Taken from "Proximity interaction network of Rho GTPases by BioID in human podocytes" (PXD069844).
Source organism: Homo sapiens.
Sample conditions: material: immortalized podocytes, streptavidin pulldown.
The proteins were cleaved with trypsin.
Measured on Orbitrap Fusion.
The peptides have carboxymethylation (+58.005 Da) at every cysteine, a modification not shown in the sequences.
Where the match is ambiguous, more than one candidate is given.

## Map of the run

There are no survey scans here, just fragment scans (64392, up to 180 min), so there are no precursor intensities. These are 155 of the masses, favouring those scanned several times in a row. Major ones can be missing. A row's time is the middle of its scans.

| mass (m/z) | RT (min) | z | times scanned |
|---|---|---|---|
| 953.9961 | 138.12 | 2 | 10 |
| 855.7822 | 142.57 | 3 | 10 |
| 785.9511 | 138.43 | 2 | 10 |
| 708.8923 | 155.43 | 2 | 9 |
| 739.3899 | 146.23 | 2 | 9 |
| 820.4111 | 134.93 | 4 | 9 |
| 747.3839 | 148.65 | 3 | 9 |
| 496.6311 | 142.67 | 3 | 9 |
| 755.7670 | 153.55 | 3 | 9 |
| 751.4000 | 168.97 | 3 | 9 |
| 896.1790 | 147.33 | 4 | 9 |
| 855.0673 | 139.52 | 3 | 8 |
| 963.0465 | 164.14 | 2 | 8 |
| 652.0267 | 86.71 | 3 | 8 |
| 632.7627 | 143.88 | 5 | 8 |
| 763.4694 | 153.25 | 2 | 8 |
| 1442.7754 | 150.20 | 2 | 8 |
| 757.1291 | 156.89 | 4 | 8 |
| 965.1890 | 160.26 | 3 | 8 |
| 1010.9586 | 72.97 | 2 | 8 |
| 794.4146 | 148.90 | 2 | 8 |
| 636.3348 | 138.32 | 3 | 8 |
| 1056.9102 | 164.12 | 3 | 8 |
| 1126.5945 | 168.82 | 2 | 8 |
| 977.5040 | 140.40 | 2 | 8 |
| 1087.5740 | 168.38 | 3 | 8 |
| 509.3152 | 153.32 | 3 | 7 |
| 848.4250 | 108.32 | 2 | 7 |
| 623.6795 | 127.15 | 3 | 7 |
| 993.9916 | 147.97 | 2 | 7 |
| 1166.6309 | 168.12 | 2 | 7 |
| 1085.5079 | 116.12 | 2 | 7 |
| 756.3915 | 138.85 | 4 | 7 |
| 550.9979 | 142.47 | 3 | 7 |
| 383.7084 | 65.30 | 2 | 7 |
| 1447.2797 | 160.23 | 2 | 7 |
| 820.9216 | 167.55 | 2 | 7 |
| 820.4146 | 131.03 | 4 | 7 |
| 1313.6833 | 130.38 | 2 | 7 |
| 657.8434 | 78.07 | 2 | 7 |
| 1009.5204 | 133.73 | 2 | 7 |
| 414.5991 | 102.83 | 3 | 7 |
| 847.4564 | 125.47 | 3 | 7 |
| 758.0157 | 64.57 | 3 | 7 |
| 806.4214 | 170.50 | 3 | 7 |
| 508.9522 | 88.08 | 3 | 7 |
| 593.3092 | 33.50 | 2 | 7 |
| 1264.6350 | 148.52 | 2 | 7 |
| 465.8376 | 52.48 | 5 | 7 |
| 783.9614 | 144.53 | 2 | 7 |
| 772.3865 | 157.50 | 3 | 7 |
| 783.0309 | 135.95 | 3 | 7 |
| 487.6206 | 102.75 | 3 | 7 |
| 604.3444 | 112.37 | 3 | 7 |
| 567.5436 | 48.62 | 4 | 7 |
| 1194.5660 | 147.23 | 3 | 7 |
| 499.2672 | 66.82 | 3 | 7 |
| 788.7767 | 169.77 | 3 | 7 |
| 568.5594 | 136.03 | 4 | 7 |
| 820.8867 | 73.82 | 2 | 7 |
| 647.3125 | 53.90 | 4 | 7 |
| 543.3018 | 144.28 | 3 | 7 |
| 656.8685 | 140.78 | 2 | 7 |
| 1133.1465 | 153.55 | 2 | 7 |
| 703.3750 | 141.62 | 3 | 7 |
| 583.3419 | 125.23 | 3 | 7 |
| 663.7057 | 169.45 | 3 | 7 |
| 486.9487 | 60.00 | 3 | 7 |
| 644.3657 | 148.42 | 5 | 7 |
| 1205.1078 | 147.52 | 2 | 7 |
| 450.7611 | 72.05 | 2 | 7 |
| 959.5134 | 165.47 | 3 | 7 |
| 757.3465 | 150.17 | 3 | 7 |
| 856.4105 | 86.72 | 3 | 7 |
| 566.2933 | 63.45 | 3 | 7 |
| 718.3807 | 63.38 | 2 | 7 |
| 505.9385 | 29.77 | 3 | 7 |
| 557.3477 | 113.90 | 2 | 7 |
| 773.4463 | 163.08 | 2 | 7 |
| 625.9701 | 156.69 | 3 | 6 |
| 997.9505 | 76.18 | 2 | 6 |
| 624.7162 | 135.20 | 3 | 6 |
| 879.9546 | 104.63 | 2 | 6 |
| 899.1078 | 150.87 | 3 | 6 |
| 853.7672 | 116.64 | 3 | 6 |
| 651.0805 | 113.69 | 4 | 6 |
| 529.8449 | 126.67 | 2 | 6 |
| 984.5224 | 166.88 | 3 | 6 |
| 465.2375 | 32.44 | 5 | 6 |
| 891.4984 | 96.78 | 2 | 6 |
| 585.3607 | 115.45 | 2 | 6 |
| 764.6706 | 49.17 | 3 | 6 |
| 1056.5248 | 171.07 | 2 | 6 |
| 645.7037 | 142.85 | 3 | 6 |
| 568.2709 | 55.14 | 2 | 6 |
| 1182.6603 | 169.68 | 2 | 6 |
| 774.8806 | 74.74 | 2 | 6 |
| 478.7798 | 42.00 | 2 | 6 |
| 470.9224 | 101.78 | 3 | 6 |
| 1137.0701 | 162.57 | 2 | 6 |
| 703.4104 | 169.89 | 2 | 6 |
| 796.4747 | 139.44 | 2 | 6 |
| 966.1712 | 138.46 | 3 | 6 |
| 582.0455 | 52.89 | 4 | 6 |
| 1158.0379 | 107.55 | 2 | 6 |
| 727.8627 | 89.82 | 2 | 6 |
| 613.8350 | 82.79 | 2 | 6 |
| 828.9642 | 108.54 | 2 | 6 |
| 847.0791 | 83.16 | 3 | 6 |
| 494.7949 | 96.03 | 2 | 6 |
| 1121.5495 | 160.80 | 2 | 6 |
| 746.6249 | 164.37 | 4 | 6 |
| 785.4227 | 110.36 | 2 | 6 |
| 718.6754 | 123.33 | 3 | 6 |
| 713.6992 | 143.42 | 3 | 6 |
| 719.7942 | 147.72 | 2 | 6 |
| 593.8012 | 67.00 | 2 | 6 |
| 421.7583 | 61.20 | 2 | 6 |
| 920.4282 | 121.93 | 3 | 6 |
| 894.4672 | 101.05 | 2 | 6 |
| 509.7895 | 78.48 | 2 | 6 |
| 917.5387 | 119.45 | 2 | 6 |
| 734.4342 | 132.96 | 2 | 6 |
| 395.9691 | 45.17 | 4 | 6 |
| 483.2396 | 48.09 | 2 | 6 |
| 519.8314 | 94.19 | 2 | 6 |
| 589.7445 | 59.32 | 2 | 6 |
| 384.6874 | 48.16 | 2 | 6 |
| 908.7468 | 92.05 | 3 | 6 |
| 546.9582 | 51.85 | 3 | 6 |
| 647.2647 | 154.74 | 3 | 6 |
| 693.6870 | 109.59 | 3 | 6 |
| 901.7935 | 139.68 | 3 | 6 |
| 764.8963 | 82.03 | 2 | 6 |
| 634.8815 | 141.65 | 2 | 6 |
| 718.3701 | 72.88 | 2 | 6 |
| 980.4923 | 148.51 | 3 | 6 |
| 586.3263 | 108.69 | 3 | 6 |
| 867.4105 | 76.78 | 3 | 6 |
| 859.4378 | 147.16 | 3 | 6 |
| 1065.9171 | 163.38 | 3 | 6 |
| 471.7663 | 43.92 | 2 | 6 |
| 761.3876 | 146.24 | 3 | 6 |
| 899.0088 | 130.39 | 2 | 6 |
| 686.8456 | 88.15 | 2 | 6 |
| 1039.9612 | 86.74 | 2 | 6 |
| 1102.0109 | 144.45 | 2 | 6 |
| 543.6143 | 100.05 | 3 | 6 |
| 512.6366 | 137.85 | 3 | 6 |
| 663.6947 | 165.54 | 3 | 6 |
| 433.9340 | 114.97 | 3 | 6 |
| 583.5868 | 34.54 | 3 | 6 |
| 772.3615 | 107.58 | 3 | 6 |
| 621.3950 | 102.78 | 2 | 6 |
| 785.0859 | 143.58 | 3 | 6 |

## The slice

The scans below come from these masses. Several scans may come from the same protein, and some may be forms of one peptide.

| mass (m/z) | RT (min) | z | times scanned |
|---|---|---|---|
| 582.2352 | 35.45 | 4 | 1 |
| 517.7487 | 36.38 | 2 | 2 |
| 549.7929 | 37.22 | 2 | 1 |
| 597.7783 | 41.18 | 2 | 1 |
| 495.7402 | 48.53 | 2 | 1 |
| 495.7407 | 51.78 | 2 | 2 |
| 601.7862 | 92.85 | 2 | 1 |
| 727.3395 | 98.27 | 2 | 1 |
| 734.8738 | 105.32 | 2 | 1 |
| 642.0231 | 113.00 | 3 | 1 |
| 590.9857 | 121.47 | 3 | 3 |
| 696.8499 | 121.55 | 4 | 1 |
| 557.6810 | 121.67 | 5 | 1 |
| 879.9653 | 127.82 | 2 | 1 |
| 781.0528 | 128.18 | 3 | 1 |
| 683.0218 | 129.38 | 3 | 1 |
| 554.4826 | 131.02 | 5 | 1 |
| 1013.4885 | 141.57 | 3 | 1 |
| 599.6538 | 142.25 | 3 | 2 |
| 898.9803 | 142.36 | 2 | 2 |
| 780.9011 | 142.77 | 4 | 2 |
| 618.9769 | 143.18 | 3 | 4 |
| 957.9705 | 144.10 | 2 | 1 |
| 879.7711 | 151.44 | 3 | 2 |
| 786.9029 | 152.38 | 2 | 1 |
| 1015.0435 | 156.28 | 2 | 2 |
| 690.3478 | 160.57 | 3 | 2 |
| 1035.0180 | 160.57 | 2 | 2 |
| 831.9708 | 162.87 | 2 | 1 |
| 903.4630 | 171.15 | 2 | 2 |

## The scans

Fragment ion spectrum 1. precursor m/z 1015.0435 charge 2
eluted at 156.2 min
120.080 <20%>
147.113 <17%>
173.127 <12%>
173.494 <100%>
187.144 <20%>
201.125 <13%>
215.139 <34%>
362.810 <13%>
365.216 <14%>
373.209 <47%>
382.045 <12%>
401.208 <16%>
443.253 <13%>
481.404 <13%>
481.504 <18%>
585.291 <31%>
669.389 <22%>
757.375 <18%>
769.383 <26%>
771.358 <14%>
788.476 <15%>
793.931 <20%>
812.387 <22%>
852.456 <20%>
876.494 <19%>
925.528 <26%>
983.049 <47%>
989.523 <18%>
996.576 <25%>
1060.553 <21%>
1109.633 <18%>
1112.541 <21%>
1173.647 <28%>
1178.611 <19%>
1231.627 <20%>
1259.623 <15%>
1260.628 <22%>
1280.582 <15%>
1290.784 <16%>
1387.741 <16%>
Match: ITLDAQDVLAHLVQM[Oxidation]AFK
Reliability: very strong
Protein: Afadin (AFDN, P55196)
Peaks accounted for: precursor-CH4SO^2 983.05, b2 215.14, y10 1173.65, y8-CH4SO 925.53, y9 1060.55, y14^2 793.93, y7 852.46, a2 187.14, immonium F 120.08, y8 989.52, b7 757.38, y1 147.11, y12 1387.74, y3 365.22, b4 443.25

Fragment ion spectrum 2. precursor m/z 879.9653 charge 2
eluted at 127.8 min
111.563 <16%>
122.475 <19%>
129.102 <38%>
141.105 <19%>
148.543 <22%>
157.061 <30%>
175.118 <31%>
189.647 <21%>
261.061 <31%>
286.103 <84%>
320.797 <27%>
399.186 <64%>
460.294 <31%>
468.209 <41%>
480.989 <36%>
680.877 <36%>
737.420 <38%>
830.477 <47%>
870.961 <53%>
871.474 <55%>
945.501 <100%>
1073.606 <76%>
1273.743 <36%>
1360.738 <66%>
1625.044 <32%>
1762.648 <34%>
Match: [Formyl]-QEISSLKDELQTALR
Reliability: strong
Protein: Myosin phosphatase Rho-interacting protein (MPRIP, Q6WCQ1)
Peaks accounted for: y8 945.50, b2 286.10, y9 1073.61, y12 1360.74, b3 399.19, precursor-H2O^2 870.96, y7 830.48, b4-H2O 468.21, y13^2 737.42, y12^2 680.88, y4 460.29, y1 175.12, b1 157.06

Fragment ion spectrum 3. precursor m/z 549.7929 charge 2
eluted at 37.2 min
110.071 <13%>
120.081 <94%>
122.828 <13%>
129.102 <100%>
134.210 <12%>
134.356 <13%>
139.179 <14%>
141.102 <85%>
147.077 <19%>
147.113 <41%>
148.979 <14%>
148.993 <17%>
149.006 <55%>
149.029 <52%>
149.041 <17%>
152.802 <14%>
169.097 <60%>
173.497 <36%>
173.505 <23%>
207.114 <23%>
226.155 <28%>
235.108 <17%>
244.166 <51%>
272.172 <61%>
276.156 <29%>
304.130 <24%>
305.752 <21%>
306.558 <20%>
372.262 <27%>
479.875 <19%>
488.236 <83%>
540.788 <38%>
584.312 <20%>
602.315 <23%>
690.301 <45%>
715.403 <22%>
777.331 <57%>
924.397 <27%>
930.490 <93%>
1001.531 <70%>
Match: PAGGTLDDKPK
Reliability: very strong
Protein: HMG box transcription factor BBX (BBX, Q8WY36)
Peaks accounted for: y1-H2O 129.10, y9 930.49, a2 141.10, y10 1001.53, b2 169.10, y2 244.17, y1 147.11, precursor-H2O^2 540.79, y2-H2O 226.16, y3 372.26, y5 602.32, y6 715.40, y5-H2O 584.31

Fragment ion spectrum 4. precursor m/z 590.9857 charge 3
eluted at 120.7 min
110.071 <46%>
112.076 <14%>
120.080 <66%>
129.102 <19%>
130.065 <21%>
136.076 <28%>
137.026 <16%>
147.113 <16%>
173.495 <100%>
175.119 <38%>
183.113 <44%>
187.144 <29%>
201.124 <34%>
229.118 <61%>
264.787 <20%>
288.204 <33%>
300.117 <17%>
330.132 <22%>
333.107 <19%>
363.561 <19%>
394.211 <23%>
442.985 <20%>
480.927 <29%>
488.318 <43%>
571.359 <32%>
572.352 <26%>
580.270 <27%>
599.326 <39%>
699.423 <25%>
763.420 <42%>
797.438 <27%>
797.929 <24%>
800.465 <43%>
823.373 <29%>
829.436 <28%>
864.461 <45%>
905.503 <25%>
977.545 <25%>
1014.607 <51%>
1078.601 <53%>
Match: IDDVLHTLTGAM[Oxidation]SLLR
Reliability: very strong
Protein: Afadin (AFDN, P55196)
Peaks accounted for: b2 229.12, y10 1078.60, immonium H 110.07, y8 864.46, y4 488.32, y8-CH4SO 800.47, y7 763.42, y11-H2O^2 599.33, y1 175.12, a2 201.12, y2 288.20, y5-CH4SO 571.36, y15^2 829.44, y15-CH4SO^2 797.44, y9 977.55, int DDV 330.13

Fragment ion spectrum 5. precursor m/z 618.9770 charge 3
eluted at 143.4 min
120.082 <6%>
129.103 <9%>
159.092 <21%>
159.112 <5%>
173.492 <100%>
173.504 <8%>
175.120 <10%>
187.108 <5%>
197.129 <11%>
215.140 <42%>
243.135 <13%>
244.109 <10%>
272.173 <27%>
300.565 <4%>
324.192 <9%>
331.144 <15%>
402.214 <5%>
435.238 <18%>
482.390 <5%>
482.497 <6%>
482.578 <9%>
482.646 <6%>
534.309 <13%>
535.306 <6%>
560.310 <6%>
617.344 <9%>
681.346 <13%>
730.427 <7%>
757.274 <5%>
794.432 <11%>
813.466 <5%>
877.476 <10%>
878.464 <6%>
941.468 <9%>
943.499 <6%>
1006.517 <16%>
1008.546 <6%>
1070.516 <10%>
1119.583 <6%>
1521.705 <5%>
Match: EIVSGWLEM[Oxidation]LM[Oxidation]VYPR
Reliability: very strong
Protein: Myosin phosphatase Rho-interacting protein (MPRIP, Q6WCQ1)
Peaks accounted for: a2 215.14, y2 272.17, immonium W 159.09, y3 435.24, y8-CH4SO 1006.52, int SGW 331.14, y5 681.35, b2 243.14, y4 534.31, y6 794.43, y1 175.12, y8 1070.52, int GW 244.11, y5-CH4SO 617.34, y7 941.47, b3-H2O 324.19, y6-CH4SO 730.43, int VS 187.11

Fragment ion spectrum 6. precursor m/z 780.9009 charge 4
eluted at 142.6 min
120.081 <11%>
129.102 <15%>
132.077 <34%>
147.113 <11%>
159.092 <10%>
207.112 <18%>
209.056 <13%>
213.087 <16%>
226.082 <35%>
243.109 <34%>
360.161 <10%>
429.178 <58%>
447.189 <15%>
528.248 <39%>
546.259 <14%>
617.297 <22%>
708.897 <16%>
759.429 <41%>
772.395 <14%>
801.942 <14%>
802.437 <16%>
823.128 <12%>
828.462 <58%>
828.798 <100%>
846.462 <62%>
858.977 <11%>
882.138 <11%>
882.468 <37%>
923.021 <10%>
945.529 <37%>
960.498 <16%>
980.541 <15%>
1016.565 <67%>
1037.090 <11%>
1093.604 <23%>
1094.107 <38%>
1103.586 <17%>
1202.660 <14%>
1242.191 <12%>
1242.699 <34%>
Match: NQSFCPTVNLDKLWTLVSEQTRVNAAK
Reliability: strong
Protein: Large ribosomal subunit protein uL15 (RPL27A, P46776)
Peaks accounted for: y22^3 M+1 828.80, y9 1016.57, y22^3 828.46, y19^2 M+1 1094.11, b2-NH3 226.08, y22^2 M+1 1242.70, b2 243.11, y19^2 1093.60, y10 1103.59, y13^2 708.90, y14^2 M+1 802.44, y1-H2O 129.10, y11 1202.66, y14^2 801.94, y22^2 1242.19, immonium F 120.08, y23^3 882.14, y1 147.11, immonium W 159.09

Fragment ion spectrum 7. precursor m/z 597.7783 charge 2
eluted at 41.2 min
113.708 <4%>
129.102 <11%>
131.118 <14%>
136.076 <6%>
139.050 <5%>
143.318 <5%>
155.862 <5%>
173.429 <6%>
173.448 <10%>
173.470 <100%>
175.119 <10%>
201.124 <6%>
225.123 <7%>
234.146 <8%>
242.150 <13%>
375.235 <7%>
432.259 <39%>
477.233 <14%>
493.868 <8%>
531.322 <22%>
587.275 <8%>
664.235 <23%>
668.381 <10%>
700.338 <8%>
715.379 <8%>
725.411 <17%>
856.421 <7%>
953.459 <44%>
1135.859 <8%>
Match: [Gln->pyro-Glu]-QDGGEGHVGTVR
Reliability: very strong
Protein: E3 ubiquitin-protein ligase MIB1 (MIB1, Q86YT6)
Peaks accounted for: y4 432.26, b7 664.24, y5 531.32, y7 725.41, y6 668.38, y1 175.12, y3 375.24

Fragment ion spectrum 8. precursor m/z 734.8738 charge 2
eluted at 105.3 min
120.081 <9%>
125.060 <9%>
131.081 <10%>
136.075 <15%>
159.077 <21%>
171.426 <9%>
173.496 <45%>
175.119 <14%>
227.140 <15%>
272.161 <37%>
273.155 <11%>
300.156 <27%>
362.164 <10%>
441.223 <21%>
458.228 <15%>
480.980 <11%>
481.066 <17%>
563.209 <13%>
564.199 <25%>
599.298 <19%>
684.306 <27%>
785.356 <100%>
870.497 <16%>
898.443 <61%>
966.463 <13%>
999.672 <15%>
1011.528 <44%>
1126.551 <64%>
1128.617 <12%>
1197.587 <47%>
Match: SAIADLLTNEHER
Reliability: very strong
Protein: Catenin delta-1 (CTNND1, O60716)
Peaks accounted for: y6 785.36, y9 1126.55, y7 898.44, y10 1197.59, y8 1011.53, b3 272.16, int IAD 300.16, y5 684.31, y3 441.22, b2 159.08, y10^2 599.30, b5 458.23, y1 175.12, a2 131.08

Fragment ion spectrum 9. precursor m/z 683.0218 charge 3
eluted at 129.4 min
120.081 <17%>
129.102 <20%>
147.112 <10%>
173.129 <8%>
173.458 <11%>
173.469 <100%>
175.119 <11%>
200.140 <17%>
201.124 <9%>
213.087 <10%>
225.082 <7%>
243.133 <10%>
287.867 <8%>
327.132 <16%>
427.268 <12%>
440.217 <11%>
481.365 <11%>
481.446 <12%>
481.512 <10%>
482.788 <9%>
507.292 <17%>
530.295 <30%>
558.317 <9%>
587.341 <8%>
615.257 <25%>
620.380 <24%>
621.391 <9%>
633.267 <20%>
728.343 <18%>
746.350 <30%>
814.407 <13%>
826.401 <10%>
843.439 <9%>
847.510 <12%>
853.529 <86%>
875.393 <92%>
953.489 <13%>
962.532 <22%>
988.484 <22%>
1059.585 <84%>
Match: HGYTSSLELPDNILNFVK
Reliability: very strong
Protein: Semaphorin-4C (SEMA4C, Q9C0C4)
Peaks accounted for: b8 875.39, y9 1059.59, y9^2 530.30, b7 746.35, b6-H2O 615.26, y5 620.38, b9 988.48, y8 962.53, b6 633.27, y1-H2O 129.10, b7-H2O 728.34, immonium F 120.08, y4 507.29, int PDN 327.13, y7 847.51, int LPDN 440.22, int PD 213.09, y1 147.11, int LE 243.13, int SL 201.12, int SL-CO 173.13

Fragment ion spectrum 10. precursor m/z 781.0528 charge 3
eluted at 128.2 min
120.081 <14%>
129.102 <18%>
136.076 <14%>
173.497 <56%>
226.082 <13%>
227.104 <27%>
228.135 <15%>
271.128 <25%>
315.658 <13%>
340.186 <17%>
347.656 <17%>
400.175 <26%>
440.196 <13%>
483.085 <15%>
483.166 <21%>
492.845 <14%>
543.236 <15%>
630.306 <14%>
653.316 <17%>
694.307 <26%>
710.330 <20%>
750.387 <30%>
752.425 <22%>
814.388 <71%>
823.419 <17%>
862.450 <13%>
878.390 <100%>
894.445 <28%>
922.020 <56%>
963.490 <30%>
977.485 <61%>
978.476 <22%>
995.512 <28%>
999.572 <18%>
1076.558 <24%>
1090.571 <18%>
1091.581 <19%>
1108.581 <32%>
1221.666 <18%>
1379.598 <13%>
Match: [Gln->pyro-Glu]-QGAIYHGLATLLNQPSPM[Oxidation]M[Oxidation]QR
Reliability: strong
Protein: Afadin (AFDN, P55196)
Peaks accounted for: y7 878.39, y7-CH4SO 814.39, b10-H2O 977.49, b11 1108.58, b10 995.51, b9 894.45, y5 694.31, b10-NH3 978.48, b7 710.33, b11-H2O M+1 1091.58, b11-H2O 1090.57, b12 1221.67, b8 823.42, y5^2 347.66, b6 653.32, int LN 228.14, y5-CH4SO 630.31, immonium Y 136.08, y5-CH4SO^2 315.66

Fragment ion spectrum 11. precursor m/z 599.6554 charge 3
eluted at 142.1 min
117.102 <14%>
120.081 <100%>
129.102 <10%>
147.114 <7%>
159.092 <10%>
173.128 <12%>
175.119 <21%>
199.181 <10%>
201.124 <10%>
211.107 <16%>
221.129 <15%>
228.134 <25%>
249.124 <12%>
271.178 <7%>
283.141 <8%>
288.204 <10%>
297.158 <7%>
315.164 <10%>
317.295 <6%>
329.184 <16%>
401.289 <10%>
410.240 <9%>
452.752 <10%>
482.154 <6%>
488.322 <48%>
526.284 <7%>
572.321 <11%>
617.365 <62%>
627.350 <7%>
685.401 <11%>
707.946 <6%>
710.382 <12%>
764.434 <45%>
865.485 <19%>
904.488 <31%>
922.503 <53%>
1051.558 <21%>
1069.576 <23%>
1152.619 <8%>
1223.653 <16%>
Match: VQSLQATFGTFESILR
Reliability: very strong
Protein: Cytoskeleton-associated protein 4 (CKAP4, Q07065)
Peaks accounted for: immonium F 120.08, y5 617.37, y8 922.50, y4 488.32, y6 764.43, y8-H2O 904.49, b2 228.13, y9 1069.58, y1 175.12, y9-H2O 1051.56, y7 865.49, int QSL 329.18, b2-NH3 211.11, y11-H2O 1223.65, int TF-CO 221.13, int SL-CO 173.13, b7-H2O 710.38, int TF 249.12, y2 288.20, y8-H2O^2 452.75, int SL 201.12, b3 315.16, y3 401.29, b4-H2O 410.24, y10-H2O 1152.62, b3-H2O 297.16, y2-NH3 271.18, y9-H2O^2 526.28, b6 627.35

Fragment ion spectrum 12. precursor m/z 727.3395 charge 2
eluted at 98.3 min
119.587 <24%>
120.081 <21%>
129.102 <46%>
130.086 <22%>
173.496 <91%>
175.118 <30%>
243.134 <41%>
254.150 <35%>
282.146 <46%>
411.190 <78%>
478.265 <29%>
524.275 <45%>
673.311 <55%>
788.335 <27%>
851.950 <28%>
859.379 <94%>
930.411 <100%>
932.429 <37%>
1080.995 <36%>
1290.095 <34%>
Match: [Gln->pyro-Glu]-QGLELAADCHLSR
Reliability: very strong
Protein: Afadin (AFDN, P55196)
Peaks accounted for: y8 930.41, y7 859.38, b4 411.19, y5 673.31, b3 282.15, b5 524.28, int LE 243.13, a3 254.15, y1 175.12, y6 788.34

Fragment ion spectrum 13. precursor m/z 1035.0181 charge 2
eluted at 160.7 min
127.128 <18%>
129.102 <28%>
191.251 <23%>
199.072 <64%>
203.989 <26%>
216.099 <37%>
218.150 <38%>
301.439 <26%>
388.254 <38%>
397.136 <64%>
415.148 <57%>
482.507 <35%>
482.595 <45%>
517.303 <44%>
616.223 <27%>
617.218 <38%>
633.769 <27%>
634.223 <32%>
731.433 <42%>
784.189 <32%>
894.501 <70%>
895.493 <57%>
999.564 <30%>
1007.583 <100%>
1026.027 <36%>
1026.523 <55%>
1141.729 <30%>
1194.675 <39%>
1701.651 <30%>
Match: QSSESDIESVIYTIEAVAK
Reliability: strong
Protein: HMG box transcription factor BBX (BBX, Q8WY36)
Peaks accounted for: y9 1007.58, y8 894.50, b2-NH3 199.07, b4-NH3 415.15, precursor-NH3^2 1026.52, y5 517.30, y7 731.43, y2 218.15, y4 388.25, b2 216.10, precursor-H2O^2 1026.03, b6 634.22, y1-H2O 129.10, b6-H2O 616.22

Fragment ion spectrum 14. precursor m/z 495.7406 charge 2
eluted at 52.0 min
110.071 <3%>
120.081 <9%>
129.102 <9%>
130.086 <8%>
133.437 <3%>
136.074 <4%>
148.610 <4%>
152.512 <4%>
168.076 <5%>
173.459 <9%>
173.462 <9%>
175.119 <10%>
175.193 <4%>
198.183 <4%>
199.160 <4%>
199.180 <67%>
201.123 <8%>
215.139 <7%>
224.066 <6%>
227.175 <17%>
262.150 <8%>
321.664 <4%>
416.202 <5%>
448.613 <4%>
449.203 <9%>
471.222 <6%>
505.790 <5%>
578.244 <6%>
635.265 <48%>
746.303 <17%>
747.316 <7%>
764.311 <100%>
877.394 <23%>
Match: LIGCPLCR
Reliability: strong
Protein: Glypican-2 (GPC2, Q8N158)
Peaks accounted for: y6 764.31, a2 199.18, y7 877.39, b2 227.18, y1 175.12

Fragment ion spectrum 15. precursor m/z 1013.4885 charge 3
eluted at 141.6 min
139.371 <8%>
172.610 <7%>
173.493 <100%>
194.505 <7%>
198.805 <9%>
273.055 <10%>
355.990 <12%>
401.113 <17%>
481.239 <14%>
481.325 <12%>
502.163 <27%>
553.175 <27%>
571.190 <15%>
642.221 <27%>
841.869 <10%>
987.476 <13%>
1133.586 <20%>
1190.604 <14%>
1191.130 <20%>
Match: [Gln->pyro-Glu]-QCQTSALFQFAEISSNTSQLGGAEPVKR
Reliability: weak
Protein: HMG box transcription factor BBX (BBX, Q8WY36), if the peptide is right
Peaks accounted for: b4 502.16, b6-H2O 642.22, y21^2 1133.59, b3 401.11, b5-H2O 571.19, y4-H2O 481.33, b2 273.06

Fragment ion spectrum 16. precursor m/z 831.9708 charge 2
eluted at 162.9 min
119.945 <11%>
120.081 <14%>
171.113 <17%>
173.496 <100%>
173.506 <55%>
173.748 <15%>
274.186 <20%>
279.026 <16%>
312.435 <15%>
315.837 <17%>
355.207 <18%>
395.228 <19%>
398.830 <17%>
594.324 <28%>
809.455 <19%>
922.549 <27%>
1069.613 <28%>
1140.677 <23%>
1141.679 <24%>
Match: [Gln->pyro-Glu]-QLGLQAFLQNLVAHK
Reliability: strong
Protein: Sorting nexin-16 (SNX16, P57768)
Peaks accounted for: y9 1069.61, b6 594.32, y8 922.55, b4 395.23, y7 809.46, y3 355.21, immonium F 120.08

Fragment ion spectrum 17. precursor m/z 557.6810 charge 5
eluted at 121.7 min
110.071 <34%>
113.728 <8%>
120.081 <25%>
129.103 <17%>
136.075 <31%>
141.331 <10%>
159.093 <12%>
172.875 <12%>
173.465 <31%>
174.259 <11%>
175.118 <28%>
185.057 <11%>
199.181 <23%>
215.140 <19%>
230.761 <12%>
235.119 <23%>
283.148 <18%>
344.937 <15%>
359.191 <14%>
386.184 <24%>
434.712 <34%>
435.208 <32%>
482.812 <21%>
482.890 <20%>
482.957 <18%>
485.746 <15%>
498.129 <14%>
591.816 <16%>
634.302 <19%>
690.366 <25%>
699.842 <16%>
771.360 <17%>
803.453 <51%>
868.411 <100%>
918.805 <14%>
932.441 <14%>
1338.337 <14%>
Match: M[Oxidation]EIVDHALHALTDEVIIPHSGWER
Reliability: weak
Protein: Catenin delta-1 (CTNND1, O60716), if the peptide is right
Peaks accounted for: y7 868.41, immonium H 110.07, y7^2 434.71, y1 175.12, y6^2 386.18, y5 634.30, y6 771.36, immonium W 159.09

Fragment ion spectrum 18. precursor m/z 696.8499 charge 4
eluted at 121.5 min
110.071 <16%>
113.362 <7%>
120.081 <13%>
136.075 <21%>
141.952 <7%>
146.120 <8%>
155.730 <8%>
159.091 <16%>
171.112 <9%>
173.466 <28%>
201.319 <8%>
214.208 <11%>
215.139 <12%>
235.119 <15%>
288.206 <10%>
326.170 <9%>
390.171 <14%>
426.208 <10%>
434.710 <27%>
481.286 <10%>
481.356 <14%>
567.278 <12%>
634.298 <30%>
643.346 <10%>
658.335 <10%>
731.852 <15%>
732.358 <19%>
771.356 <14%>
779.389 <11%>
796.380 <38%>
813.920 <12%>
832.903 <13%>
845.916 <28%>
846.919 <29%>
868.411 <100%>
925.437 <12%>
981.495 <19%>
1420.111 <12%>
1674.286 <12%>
Match: M[Oxidation]EIVDHALHALTDEVIIPHSGWER
Reliability: strong
Protein: Catenin delta-1 (CTNND1, O60716)
Peaks accounted for: y7 868.41, b14^2 796.38, y5 634.30, b15^2 845.92, y7^2 434.71, y8 981.50, b13^2 M+1 732.36, immonium H 110.07, immonium W 159.09, b13^2 731.85, int PH 235.12, b3 390.17, y6 771.36, b8 925.44, int LT 215.14, b10^2 567.28, b3-CH4SO 326.17

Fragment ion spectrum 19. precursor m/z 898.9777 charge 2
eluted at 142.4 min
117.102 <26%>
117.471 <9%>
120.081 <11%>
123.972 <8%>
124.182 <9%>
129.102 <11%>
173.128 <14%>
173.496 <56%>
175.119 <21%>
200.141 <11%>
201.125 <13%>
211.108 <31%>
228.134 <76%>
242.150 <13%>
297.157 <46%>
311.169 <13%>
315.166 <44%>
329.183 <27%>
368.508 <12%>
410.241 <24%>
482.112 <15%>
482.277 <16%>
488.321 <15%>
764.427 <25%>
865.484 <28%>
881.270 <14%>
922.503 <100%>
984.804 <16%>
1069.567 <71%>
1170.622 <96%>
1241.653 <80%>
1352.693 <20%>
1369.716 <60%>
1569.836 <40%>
The same neutral mass as scan 11, in a different charge state and at about the same time. The peaks in common include scan 11's b2, b3, y1, y4, y6, y7, y8 and y9.
Match: VQSLQATFGTFESILR
Reliability: very strong
Protein: Cytoskeleton-associated protein 4 (CKAP4, Q07065)
Peaks accounted for: y8 922.50, y10 1170.62, y11 1241.65, b2 228.13, y9 1069.57, y12 1369.72, b3-H2O 297.16, b3 315.17, y14 1569.84, b2-NH3 211.11, y7 865.48, int QSL 329.18, y6 764.43, b4-H2O 410.24, y1 175.12, y12-NH3 1352.69, y4 488.32, int SL-CO 173.13, int SL 201.13, int LQ 242.15, a2 200.14, immonium F 120.08

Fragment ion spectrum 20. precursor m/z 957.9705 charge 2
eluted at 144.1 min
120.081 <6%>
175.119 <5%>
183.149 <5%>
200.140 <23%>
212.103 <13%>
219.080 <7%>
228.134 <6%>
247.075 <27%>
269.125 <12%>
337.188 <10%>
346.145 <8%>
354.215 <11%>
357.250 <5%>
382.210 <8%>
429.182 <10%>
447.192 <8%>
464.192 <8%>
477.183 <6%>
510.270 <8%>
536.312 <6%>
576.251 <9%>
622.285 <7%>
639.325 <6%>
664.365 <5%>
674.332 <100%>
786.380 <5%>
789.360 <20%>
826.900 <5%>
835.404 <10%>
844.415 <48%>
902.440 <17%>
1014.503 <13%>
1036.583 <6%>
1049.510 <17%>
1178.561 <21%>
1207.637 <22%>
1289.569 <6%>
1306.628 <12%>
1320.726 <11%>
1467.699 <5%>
Match: NIPNGLQEFLDPLCQR
Reliability: very strong
Protein: Afadin (AFDN, P55196)
Peaks accounted for: y5 674.33, y14^2 844.42, a2 200.14, y9 1178.56, y6 789.36, y7 902.44, y8 1049.51, int PN 212.10, int PNG 269.13, y10 1306.63, y14-H2O^2 835.40, int PNGLQ 510.27, y3 464.19, int IPNG 382.21, b2 228.13, y10-NH3 1289.57, immonium F 120.08, y1 175.12

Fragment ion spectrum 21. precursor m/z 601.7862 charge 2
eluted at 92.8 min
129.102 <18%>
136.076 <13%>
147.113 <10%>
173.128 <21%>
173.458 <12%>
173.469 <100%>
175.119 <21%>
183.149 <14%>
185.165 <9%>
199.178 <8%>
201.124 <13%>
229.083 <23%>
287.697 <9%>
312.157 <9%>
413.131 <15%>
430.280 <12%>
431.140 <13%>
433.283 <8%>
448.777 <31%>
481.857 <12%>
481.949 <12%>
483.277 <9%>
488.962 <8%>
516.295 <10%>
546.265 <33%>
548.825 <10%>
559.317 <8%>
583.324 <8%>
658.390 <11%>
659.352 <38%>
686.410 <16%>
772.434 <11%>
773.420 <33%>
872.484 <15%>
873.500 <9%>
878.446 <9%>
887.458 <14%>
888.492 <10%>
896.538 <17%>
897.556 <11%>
Match: [Formyl]-EASDLLEQNR
Reliability: strong
Protein: Myosin phosphatase Rho-interacting protein (MPRIP, Q6WCQ1)
Peaks accounted for: y5 659.35, y4 546.27, b2 229.08, y1 175.12, b4-H2O 413.13, y7 887.46, b4 431.14, y6 772.43

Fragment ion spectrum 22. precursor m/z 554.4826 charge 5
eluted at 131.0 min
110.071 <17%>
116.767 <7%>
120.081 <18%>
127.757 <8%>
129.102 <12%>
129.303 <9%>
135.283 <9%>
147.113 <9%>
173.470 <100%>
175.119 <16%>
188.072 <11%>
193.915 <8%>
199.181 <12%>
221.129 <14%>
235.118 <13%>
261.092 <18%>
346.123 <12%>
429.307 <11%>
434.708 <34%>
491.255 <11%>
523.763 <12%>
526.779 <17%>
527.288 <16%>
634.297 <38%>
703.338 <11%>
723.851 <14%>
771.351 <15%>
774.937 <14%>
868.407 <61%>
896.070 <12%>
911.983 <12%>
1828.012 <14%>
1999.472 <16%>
Relative to scan 18, this peptide measures about 15.99 Da lighter. The peaks in common include scan 18's y5, y6, y7 and y7^2. Moved by the same mass, divided by the ion's charge: that scan's b13^2 to 723.85.
Match: MEIVDHALHALTDEVIIPHSGWER
Reliability: strong
Protein: Catenin delta-1 (CTNND1, O60716)
Peaks accounted for: y7 868.41, y5 634.30, y7^2 434.71, b2 261.09, immonium H 110.07, y1 175.12, y6 771.35, b13^2 723.85, b9^2 523.76, int TDE 346.12, y8^2 491.26

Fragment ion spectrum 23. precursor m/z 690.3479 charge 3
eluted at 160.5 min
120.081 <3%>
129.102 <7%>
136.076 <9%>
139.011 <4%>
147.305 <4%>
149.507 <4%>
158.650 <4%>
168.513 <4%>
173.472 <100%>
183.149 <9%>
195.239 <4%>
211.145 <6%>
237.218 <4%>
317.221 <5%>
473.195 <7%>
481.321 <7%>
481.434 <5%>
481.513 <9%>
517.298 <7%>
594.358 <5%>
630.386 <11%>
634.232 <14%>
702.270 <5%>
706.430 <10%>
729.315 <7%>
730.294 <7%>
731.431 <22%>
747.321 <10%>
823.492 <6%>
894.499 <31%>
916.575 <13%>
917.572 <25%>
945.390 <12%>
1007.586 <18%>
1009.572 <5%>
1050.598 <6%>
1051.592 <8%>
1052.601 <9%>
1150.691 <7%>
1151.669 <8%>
The same neutral mass as scan 13, at another charge and at about the same time. The peaks in common include that scan's b6, y5, y7, y8 and y9.
Match: QSSESDIESVIYTIEAVAK
Reliability: strong
Protein: HMG box transcription factor BBX (BBX, Q8WY36)
Peaks accounted for: y8 894.50, y7 731.43, y9 1007.59, b6 634.23, b9-H2O 945.39, y6 630.39, b7 747.32, immonium Y 136.08, b7-H2O 729.32, y5 517.30, b7-NH3 730.29, y1-H2O 129.10, y3 317.22

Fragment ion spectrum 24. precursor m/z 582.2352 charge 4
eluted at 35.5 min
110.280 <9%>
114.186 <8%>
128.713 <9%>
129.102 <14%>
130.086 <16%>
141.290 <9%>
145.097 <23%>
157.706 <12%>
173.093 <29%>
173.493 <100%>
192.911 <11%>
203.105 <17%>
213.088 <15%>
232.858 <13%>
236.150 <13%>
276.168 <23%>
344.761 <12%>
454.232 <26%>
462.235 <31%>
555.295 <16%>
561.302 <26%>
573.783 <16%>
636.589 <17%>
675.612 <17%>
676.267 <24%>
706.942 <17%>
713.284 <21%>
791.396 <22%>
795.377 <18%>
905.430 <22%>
Match: ATETDCNDKCSHNTEVGETR
Reliability: strong
Protein: HMG box transcription factor BBX (BBX, Q8WY36)
Peaks accounted for: y4 462.24, b2 173.09, y5 561.30, a2 145.10, y2 276.17, y8 905.43, y7 791.40, y17^3 675.61, y3^2 203.11

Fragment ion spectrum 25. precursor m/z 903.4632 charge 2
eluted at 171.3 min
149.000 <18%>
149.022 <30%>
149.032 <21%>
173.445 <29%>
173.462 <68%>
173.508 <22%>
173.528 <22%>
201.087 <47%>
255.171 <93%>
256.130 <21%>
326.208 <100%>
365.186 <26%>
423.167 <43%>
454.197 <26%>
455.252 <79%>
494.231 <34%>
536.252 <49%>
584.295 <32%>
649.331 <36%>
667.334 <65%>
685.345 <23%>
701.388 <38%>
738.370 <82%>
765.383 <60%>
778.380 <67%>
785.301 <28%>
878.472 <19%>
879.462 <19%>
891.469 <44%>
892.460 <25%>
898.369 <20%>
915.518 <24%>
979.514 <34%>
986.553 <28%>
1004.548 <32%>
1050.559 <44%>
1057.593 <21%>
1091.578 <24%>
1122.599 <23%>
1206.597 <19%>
Match: [Formyl]-LLAEETAATISAIEAM[Oxidation]K
Reliability: strong
Protein: Myosin phosphatase Rho-interacting protein (MPRIP, Q6WCQ1)
Peaks accounted for: b3 326.21, b2 255.17, b7-H2O 738.37, b4 455.25, b6-H2O 667.33, y7 765.38, int AE 201.09, y10 1050.56, y7-CH4SO 701.39, y4 494.23, y9 979.51, b5 584.30, y10-CH4SO 986.55, y3 365.19, y9-CH4SO 915.52, b6 685.35, y11-CH4SO 1057.59, y8 878.47

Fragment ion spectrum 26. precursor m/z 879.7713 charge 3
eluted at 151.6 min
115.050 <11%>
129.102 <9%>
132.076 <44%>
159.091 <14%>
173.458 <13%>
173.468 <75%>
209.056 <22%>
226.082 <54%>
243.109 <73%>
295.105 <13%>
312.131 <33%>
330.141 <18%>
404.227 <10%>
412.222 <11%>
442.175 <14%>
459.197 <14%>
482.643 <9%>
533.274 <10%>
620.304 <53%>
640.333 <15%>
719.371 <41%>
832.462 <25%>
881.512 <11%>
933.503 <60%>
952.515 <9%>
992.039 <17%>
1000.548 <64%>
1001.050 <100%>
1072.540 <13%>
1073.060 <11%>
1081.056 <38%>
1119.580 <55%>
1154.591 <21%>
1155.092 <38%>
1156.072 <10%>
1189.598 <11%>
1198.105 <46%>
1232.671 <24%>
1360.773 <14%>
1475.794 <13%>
Against scan 6, this peptide measures about 483.28 Da lighter. Recurring here: scan 6's b2. Shifted by that mass, divided by the ion's charge: that scan's y9 to 533.27 (y4 here), y10 to 620.30 (y5 here), y11 to 719.37 (y6 here), y22^2 to 1000.55 (y17^2 here).
Match: NQSFCPTVNLDKLWTLVSEQTR
Reliability: very strong
Protein: Large ribosomal subunit protein uL15 (RPL27A, P46776)
Peaks accounted for: y17^2 M+1 1001.05, b2 243.11, y17^2 1000.55, y8 933.50, y9 1119.58, b2-NH3 226.08, y5 620.30, y20^2 1198.11, y6 719.37, y18^2 1081.06, y19^2 M+1 1155.09, b3-H2O 312.13, y7 832.46, y10 1232.67, y19^2 1154.59, b3 330.14, y17-NH3^2 992.04, int PTVNLD 640.33, b4-H2O 459.20, immonium W 159.09, y11 1360.77, y12 1475.79, y18-NH3^2 1072.54, y20-NH3^2 1189.60, int PTVN 412.22, y4 533.27, y3 404.23

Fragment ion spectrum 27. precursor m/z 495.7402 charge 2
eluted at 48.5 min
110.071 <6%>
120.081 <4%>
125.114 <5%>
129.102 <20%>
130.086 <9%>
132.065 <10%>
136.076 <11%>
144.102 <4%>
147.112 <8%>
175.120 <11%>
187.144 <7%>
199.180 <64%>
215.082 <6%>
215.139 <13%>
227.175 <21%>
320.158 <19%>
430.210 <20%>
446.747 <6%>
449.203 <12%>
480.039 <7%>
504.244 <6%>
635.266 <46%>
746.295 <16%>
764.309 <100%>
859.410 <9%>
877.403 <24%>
The same precursor as scan 14, but 3 min earlier. Recurring here: scan 14's b2, y1, y6 and y7.
Match: LIGCPLCR
Reliability: strong
Protein: Glypican-2 (GPC2, Q8N158)
Peaks accounted for: y6 764.31, a2 199.18, y7 877.40, b2 227.18, y1 175.12

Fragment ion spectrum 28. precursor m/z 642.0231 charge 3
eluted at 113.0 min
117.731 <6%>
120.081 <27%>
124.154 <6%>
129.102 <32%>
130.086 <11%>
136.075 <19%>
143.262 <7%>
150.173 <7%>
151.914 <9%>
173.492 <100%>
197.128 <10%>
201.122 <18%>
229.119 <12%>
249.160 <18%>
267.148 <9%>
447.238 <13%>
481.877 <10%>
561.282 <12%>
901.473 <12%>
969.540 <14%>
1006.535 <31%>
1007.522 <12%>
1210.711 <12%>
Match: LDIDEKPLVVQLNWNK
Reliability: strong
Protein: Afadin (AFDN, P55196)
Peaks accounted for: y1-H2O 129.10, a2 201.12, y3 447.24, y10 1210.71, b2 229.12, y4 561.28, y1-NH3 130.09

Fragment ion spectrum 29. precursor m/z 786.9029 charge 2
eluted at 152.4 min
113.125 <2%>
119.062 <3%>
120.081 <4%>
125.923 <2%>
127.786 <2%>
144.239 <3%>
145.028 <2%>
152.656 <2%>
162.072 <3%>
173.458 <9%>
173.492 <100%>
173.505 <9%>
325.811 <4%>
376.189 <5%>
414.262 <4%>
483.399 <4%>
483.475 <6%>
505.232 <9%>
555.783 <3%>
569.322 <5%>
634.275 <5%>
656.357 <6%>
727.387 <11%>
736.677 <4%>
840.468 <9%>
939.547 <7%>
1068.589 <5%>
Match: [Formyl]-SFLEEVLASGLHSR
Reliability: moderate
Also possible: S[Formyl]FLEEVLASGLHSR (very weak)
The fragments leave the site open.
Protein: Vacuolar protein sorting-associated protein 45 (VPS45, Q9NRW7)
Peaks accounted for (top candidate): y7 727.39, b4 505.23, y8 840.47, y9 939.55, y6 656.36, b3 376.19, y5 569.32, y10 1068.59, b5 634.28, immonium F 120.08

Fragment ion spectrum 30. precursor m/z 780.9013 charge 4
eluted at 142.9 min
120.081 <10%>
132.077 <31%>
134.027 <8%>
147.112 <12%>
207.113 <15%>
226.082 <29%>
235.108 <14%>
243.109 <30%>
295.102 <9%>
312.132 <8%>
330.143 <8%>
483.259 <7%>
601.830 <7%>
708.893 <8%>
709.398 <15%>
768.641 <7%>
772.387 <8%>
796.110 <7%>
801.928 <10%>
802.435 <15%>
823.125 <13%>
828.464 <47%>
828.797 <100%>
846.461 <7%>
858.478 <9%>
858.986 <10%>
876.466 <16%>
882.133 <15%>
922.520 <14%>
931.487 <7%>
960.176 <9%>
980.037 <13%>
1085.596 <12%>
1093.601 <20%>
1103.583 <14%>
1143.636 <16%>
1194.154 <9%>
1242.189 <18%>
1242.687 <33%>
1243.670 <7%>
The same precursor as scan 6 and at about the same time. Recurring here: scan 6's y1, y10, y13^2, y14^2, y19^2, y22^2, y22^3 and y23^3.
Match: NQSFCPTVNLDKLWTLVSEQTRVNAAK
Reliability: very strong
Protein: Large ribosomal subunit protein uL15 (RPL27A, P46776)
Peaks accounted for: y22^3 M+1 828.80, y22^3 828.46, y22^2 M+1 1242.69, b2 243.11, b2-NH3 226.08, y19^2 1093.60, y22^2 1242.19, y14^2 M+1 802.44, y23^3 882.13, int SF-CO 207.11, y16^2 922.52, y10 1103.58, int SF 235.11, y17^2 980.04, y1 147.11, y15^2 M+1 858.99, immonium F 120.08, y14^2 801.93, y15^2 858.48, y25^3 960.18, b3 330.14, b3-H2O 312.13, y13^2 708.89, y11^2 601.83, y21^3 796.11

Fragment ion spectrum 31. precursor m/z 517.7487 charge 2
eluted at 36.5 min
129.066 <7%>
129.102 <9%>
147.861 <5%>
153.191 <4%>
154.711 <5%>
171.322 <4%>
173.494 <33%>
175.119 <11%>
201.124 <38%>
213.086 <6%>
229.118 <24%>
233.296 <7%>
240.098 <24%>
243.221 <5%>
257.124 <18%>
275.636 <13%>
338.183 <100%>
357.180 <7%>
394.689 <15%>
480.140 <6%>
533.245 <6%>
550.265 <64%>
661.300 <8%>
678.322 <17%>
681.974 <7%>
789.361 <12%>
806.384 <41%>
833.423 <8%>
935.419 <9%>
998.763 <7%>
Match: VEQQPDYR
Reliability: very strong
Protein: Afadin (AFDN, P55196)
Peaks accounted for: y2 338.18, y4 550.27, y6 806.38, a2 201.12, b2 229.12, int QQ 257.12, y5 678.32, y6-H2O^2 394.69, y4^2 275.64, y6-NH3 789.36, y1 175.12, y7 935.42, y5-NH3 661.30, b3 357.18, int PD 213.09, y4-NH3 533.25

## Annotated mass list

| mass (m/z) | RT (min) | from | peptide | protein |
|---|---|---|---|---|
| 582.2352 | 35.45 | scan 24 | ATETDCNDKCSHNTEVGETR | BBX |
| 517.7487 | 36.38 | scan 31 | VEQQPDYR | AFDN |
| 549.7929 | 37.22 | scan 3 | PAGGTLDDKPK | BBX |
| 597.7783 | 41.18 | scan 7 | [Gln->pyro-Glu]-QDGGEGHVGTVR | MIB1 |
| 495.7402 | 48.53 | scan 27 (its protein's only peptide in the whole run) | LIGCPLCR | GPC2 (rests on one peptide) |
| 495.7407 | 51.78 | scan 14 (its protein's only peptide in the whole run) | LIGCPLCR | GPC2 (rests on one peptide) |
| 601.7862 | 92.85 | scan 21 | [Formyl]-EASDLLEQNR | MPRIP |
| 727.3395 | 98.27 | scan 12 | [Gln->pyro-Glu]-QGLELAADCHLSR | AFDN |
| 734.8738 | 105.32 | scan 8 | SAIADLLTNEHER | CTNND1 |
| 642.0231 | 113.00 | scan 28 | LDIDEKPLVVQLNWNK | AFDN |
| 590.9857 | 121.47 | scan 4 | IDDVLHTLTGAM[Oxidation]SLLR | AFDN |
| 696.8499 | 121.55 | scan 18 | M[Oxidation]EIVDHALHALTDEVIIPHSGWER | CTNND1 |
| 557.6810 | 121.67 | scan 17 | M[Oxidation]EIVDHALHALTDEVIIPHSGWER (uncertain) | CTNND1, if the peptide is right |
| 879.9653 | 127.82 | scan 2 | [Formyl]-QEISSLKDELQTALR | MPRIP |
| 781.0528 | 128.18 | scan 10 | [Gln->pyro-Glu]-QGAIYHGLATLLNQPSPM[Oxidation]M[Oxidation]QR | AFDN |
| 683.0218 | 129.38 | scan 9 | HGYTSSLELPDNILNFVK | SEMA4C |
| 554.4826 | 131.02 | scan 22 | MEIVDHALHALTDEVIIPHSGWER | CTNND1 |
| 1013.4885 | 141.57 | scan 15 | [Gln->pyro-Glu]-QCQTSALFQFAEISSNTSQLGGAEPVKR (uncertain) | BBX, if the peptide is right |
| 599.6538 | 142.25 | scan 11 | VQSLQATFGTFESILR | CKAP4 |
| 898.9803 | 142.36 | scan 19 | VQSLQATFGTFESILR | CKAP4 |
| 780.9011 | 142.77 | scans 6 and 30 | NQSFCPTVNLDKLWTLVSEQTRVNAAK | RPL27A |
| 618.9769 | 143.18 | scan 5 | EIVSGWLEM[Oxidation]LM[Oxidation]VYPR | MPRIP |
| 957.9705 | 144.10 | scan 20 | NIPNGLQEFLDPLCQR | AFDN |
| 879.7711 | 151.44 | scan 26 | NQSFCPTVNLDKLWTLVSEQTR | RPL27A |
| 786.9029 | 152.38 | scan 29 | [Formyl]-SFLEEVLASGLHSR (site uncertain) | VPS45 |
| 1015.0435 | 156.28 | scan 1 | ITLDAQDVLAHLVQM[Oxidation]AFK | AFDN |
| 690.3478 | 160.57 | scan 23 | QSSESDIESVIYTIEAVAK | BBX |
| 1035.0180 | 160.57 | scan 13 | QSSESDIESVIYTIEAVAK | BBX |
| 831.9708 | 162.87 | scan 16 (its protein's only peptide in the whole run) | [Gln->pyro-Glu]-QLGLQAFLQNLVAHK | SNX16 (rests on one peptide) |
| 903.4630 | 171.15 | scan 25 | [Formyl]-LLAEETAATISAIEAM[Oxidation]K | MPRIP |

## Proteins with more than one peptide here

- Scans 1, 4, 10, 12, 20, 28 and 31: 7 peptides of Afadin (AFDN, P55196). These scans cover residues 104-119, 578-585, 711-728, 759-774, 833-845, 947-962 and 1092-1112 of its 1824 residues.
- Scans 2, 5, 21 and 25: 4 peptides of Myosin phosphatase Rho-interacting protein (MPRIP, Q6WCQ1). These scans cover residues 136-150, 689-698, 760-776 and 918-932 of its 1025 residues.
- Scans 3, 13, 23 and 24: 3 peptides of HMG box transcription factor BBX (BBX, Q8WY36). These scans cover residues 477-495, 845-855 and 865-884 of its 941 residues. Scan 15 may belong here too.
- Scans 6, 26 and 30: 2 peptides of Large ribosomal subunit protein uL15 (RPL27A, P46776). These scans cover residues 66-92 of its 148 residues.
- Scans 8, 18 and 22: 2 peptides of Catenin delta-1 (CTNND1, O60716). These scans cover residues 487-510 and 713-725 of its 968 residues. Scan 17 may belong here too.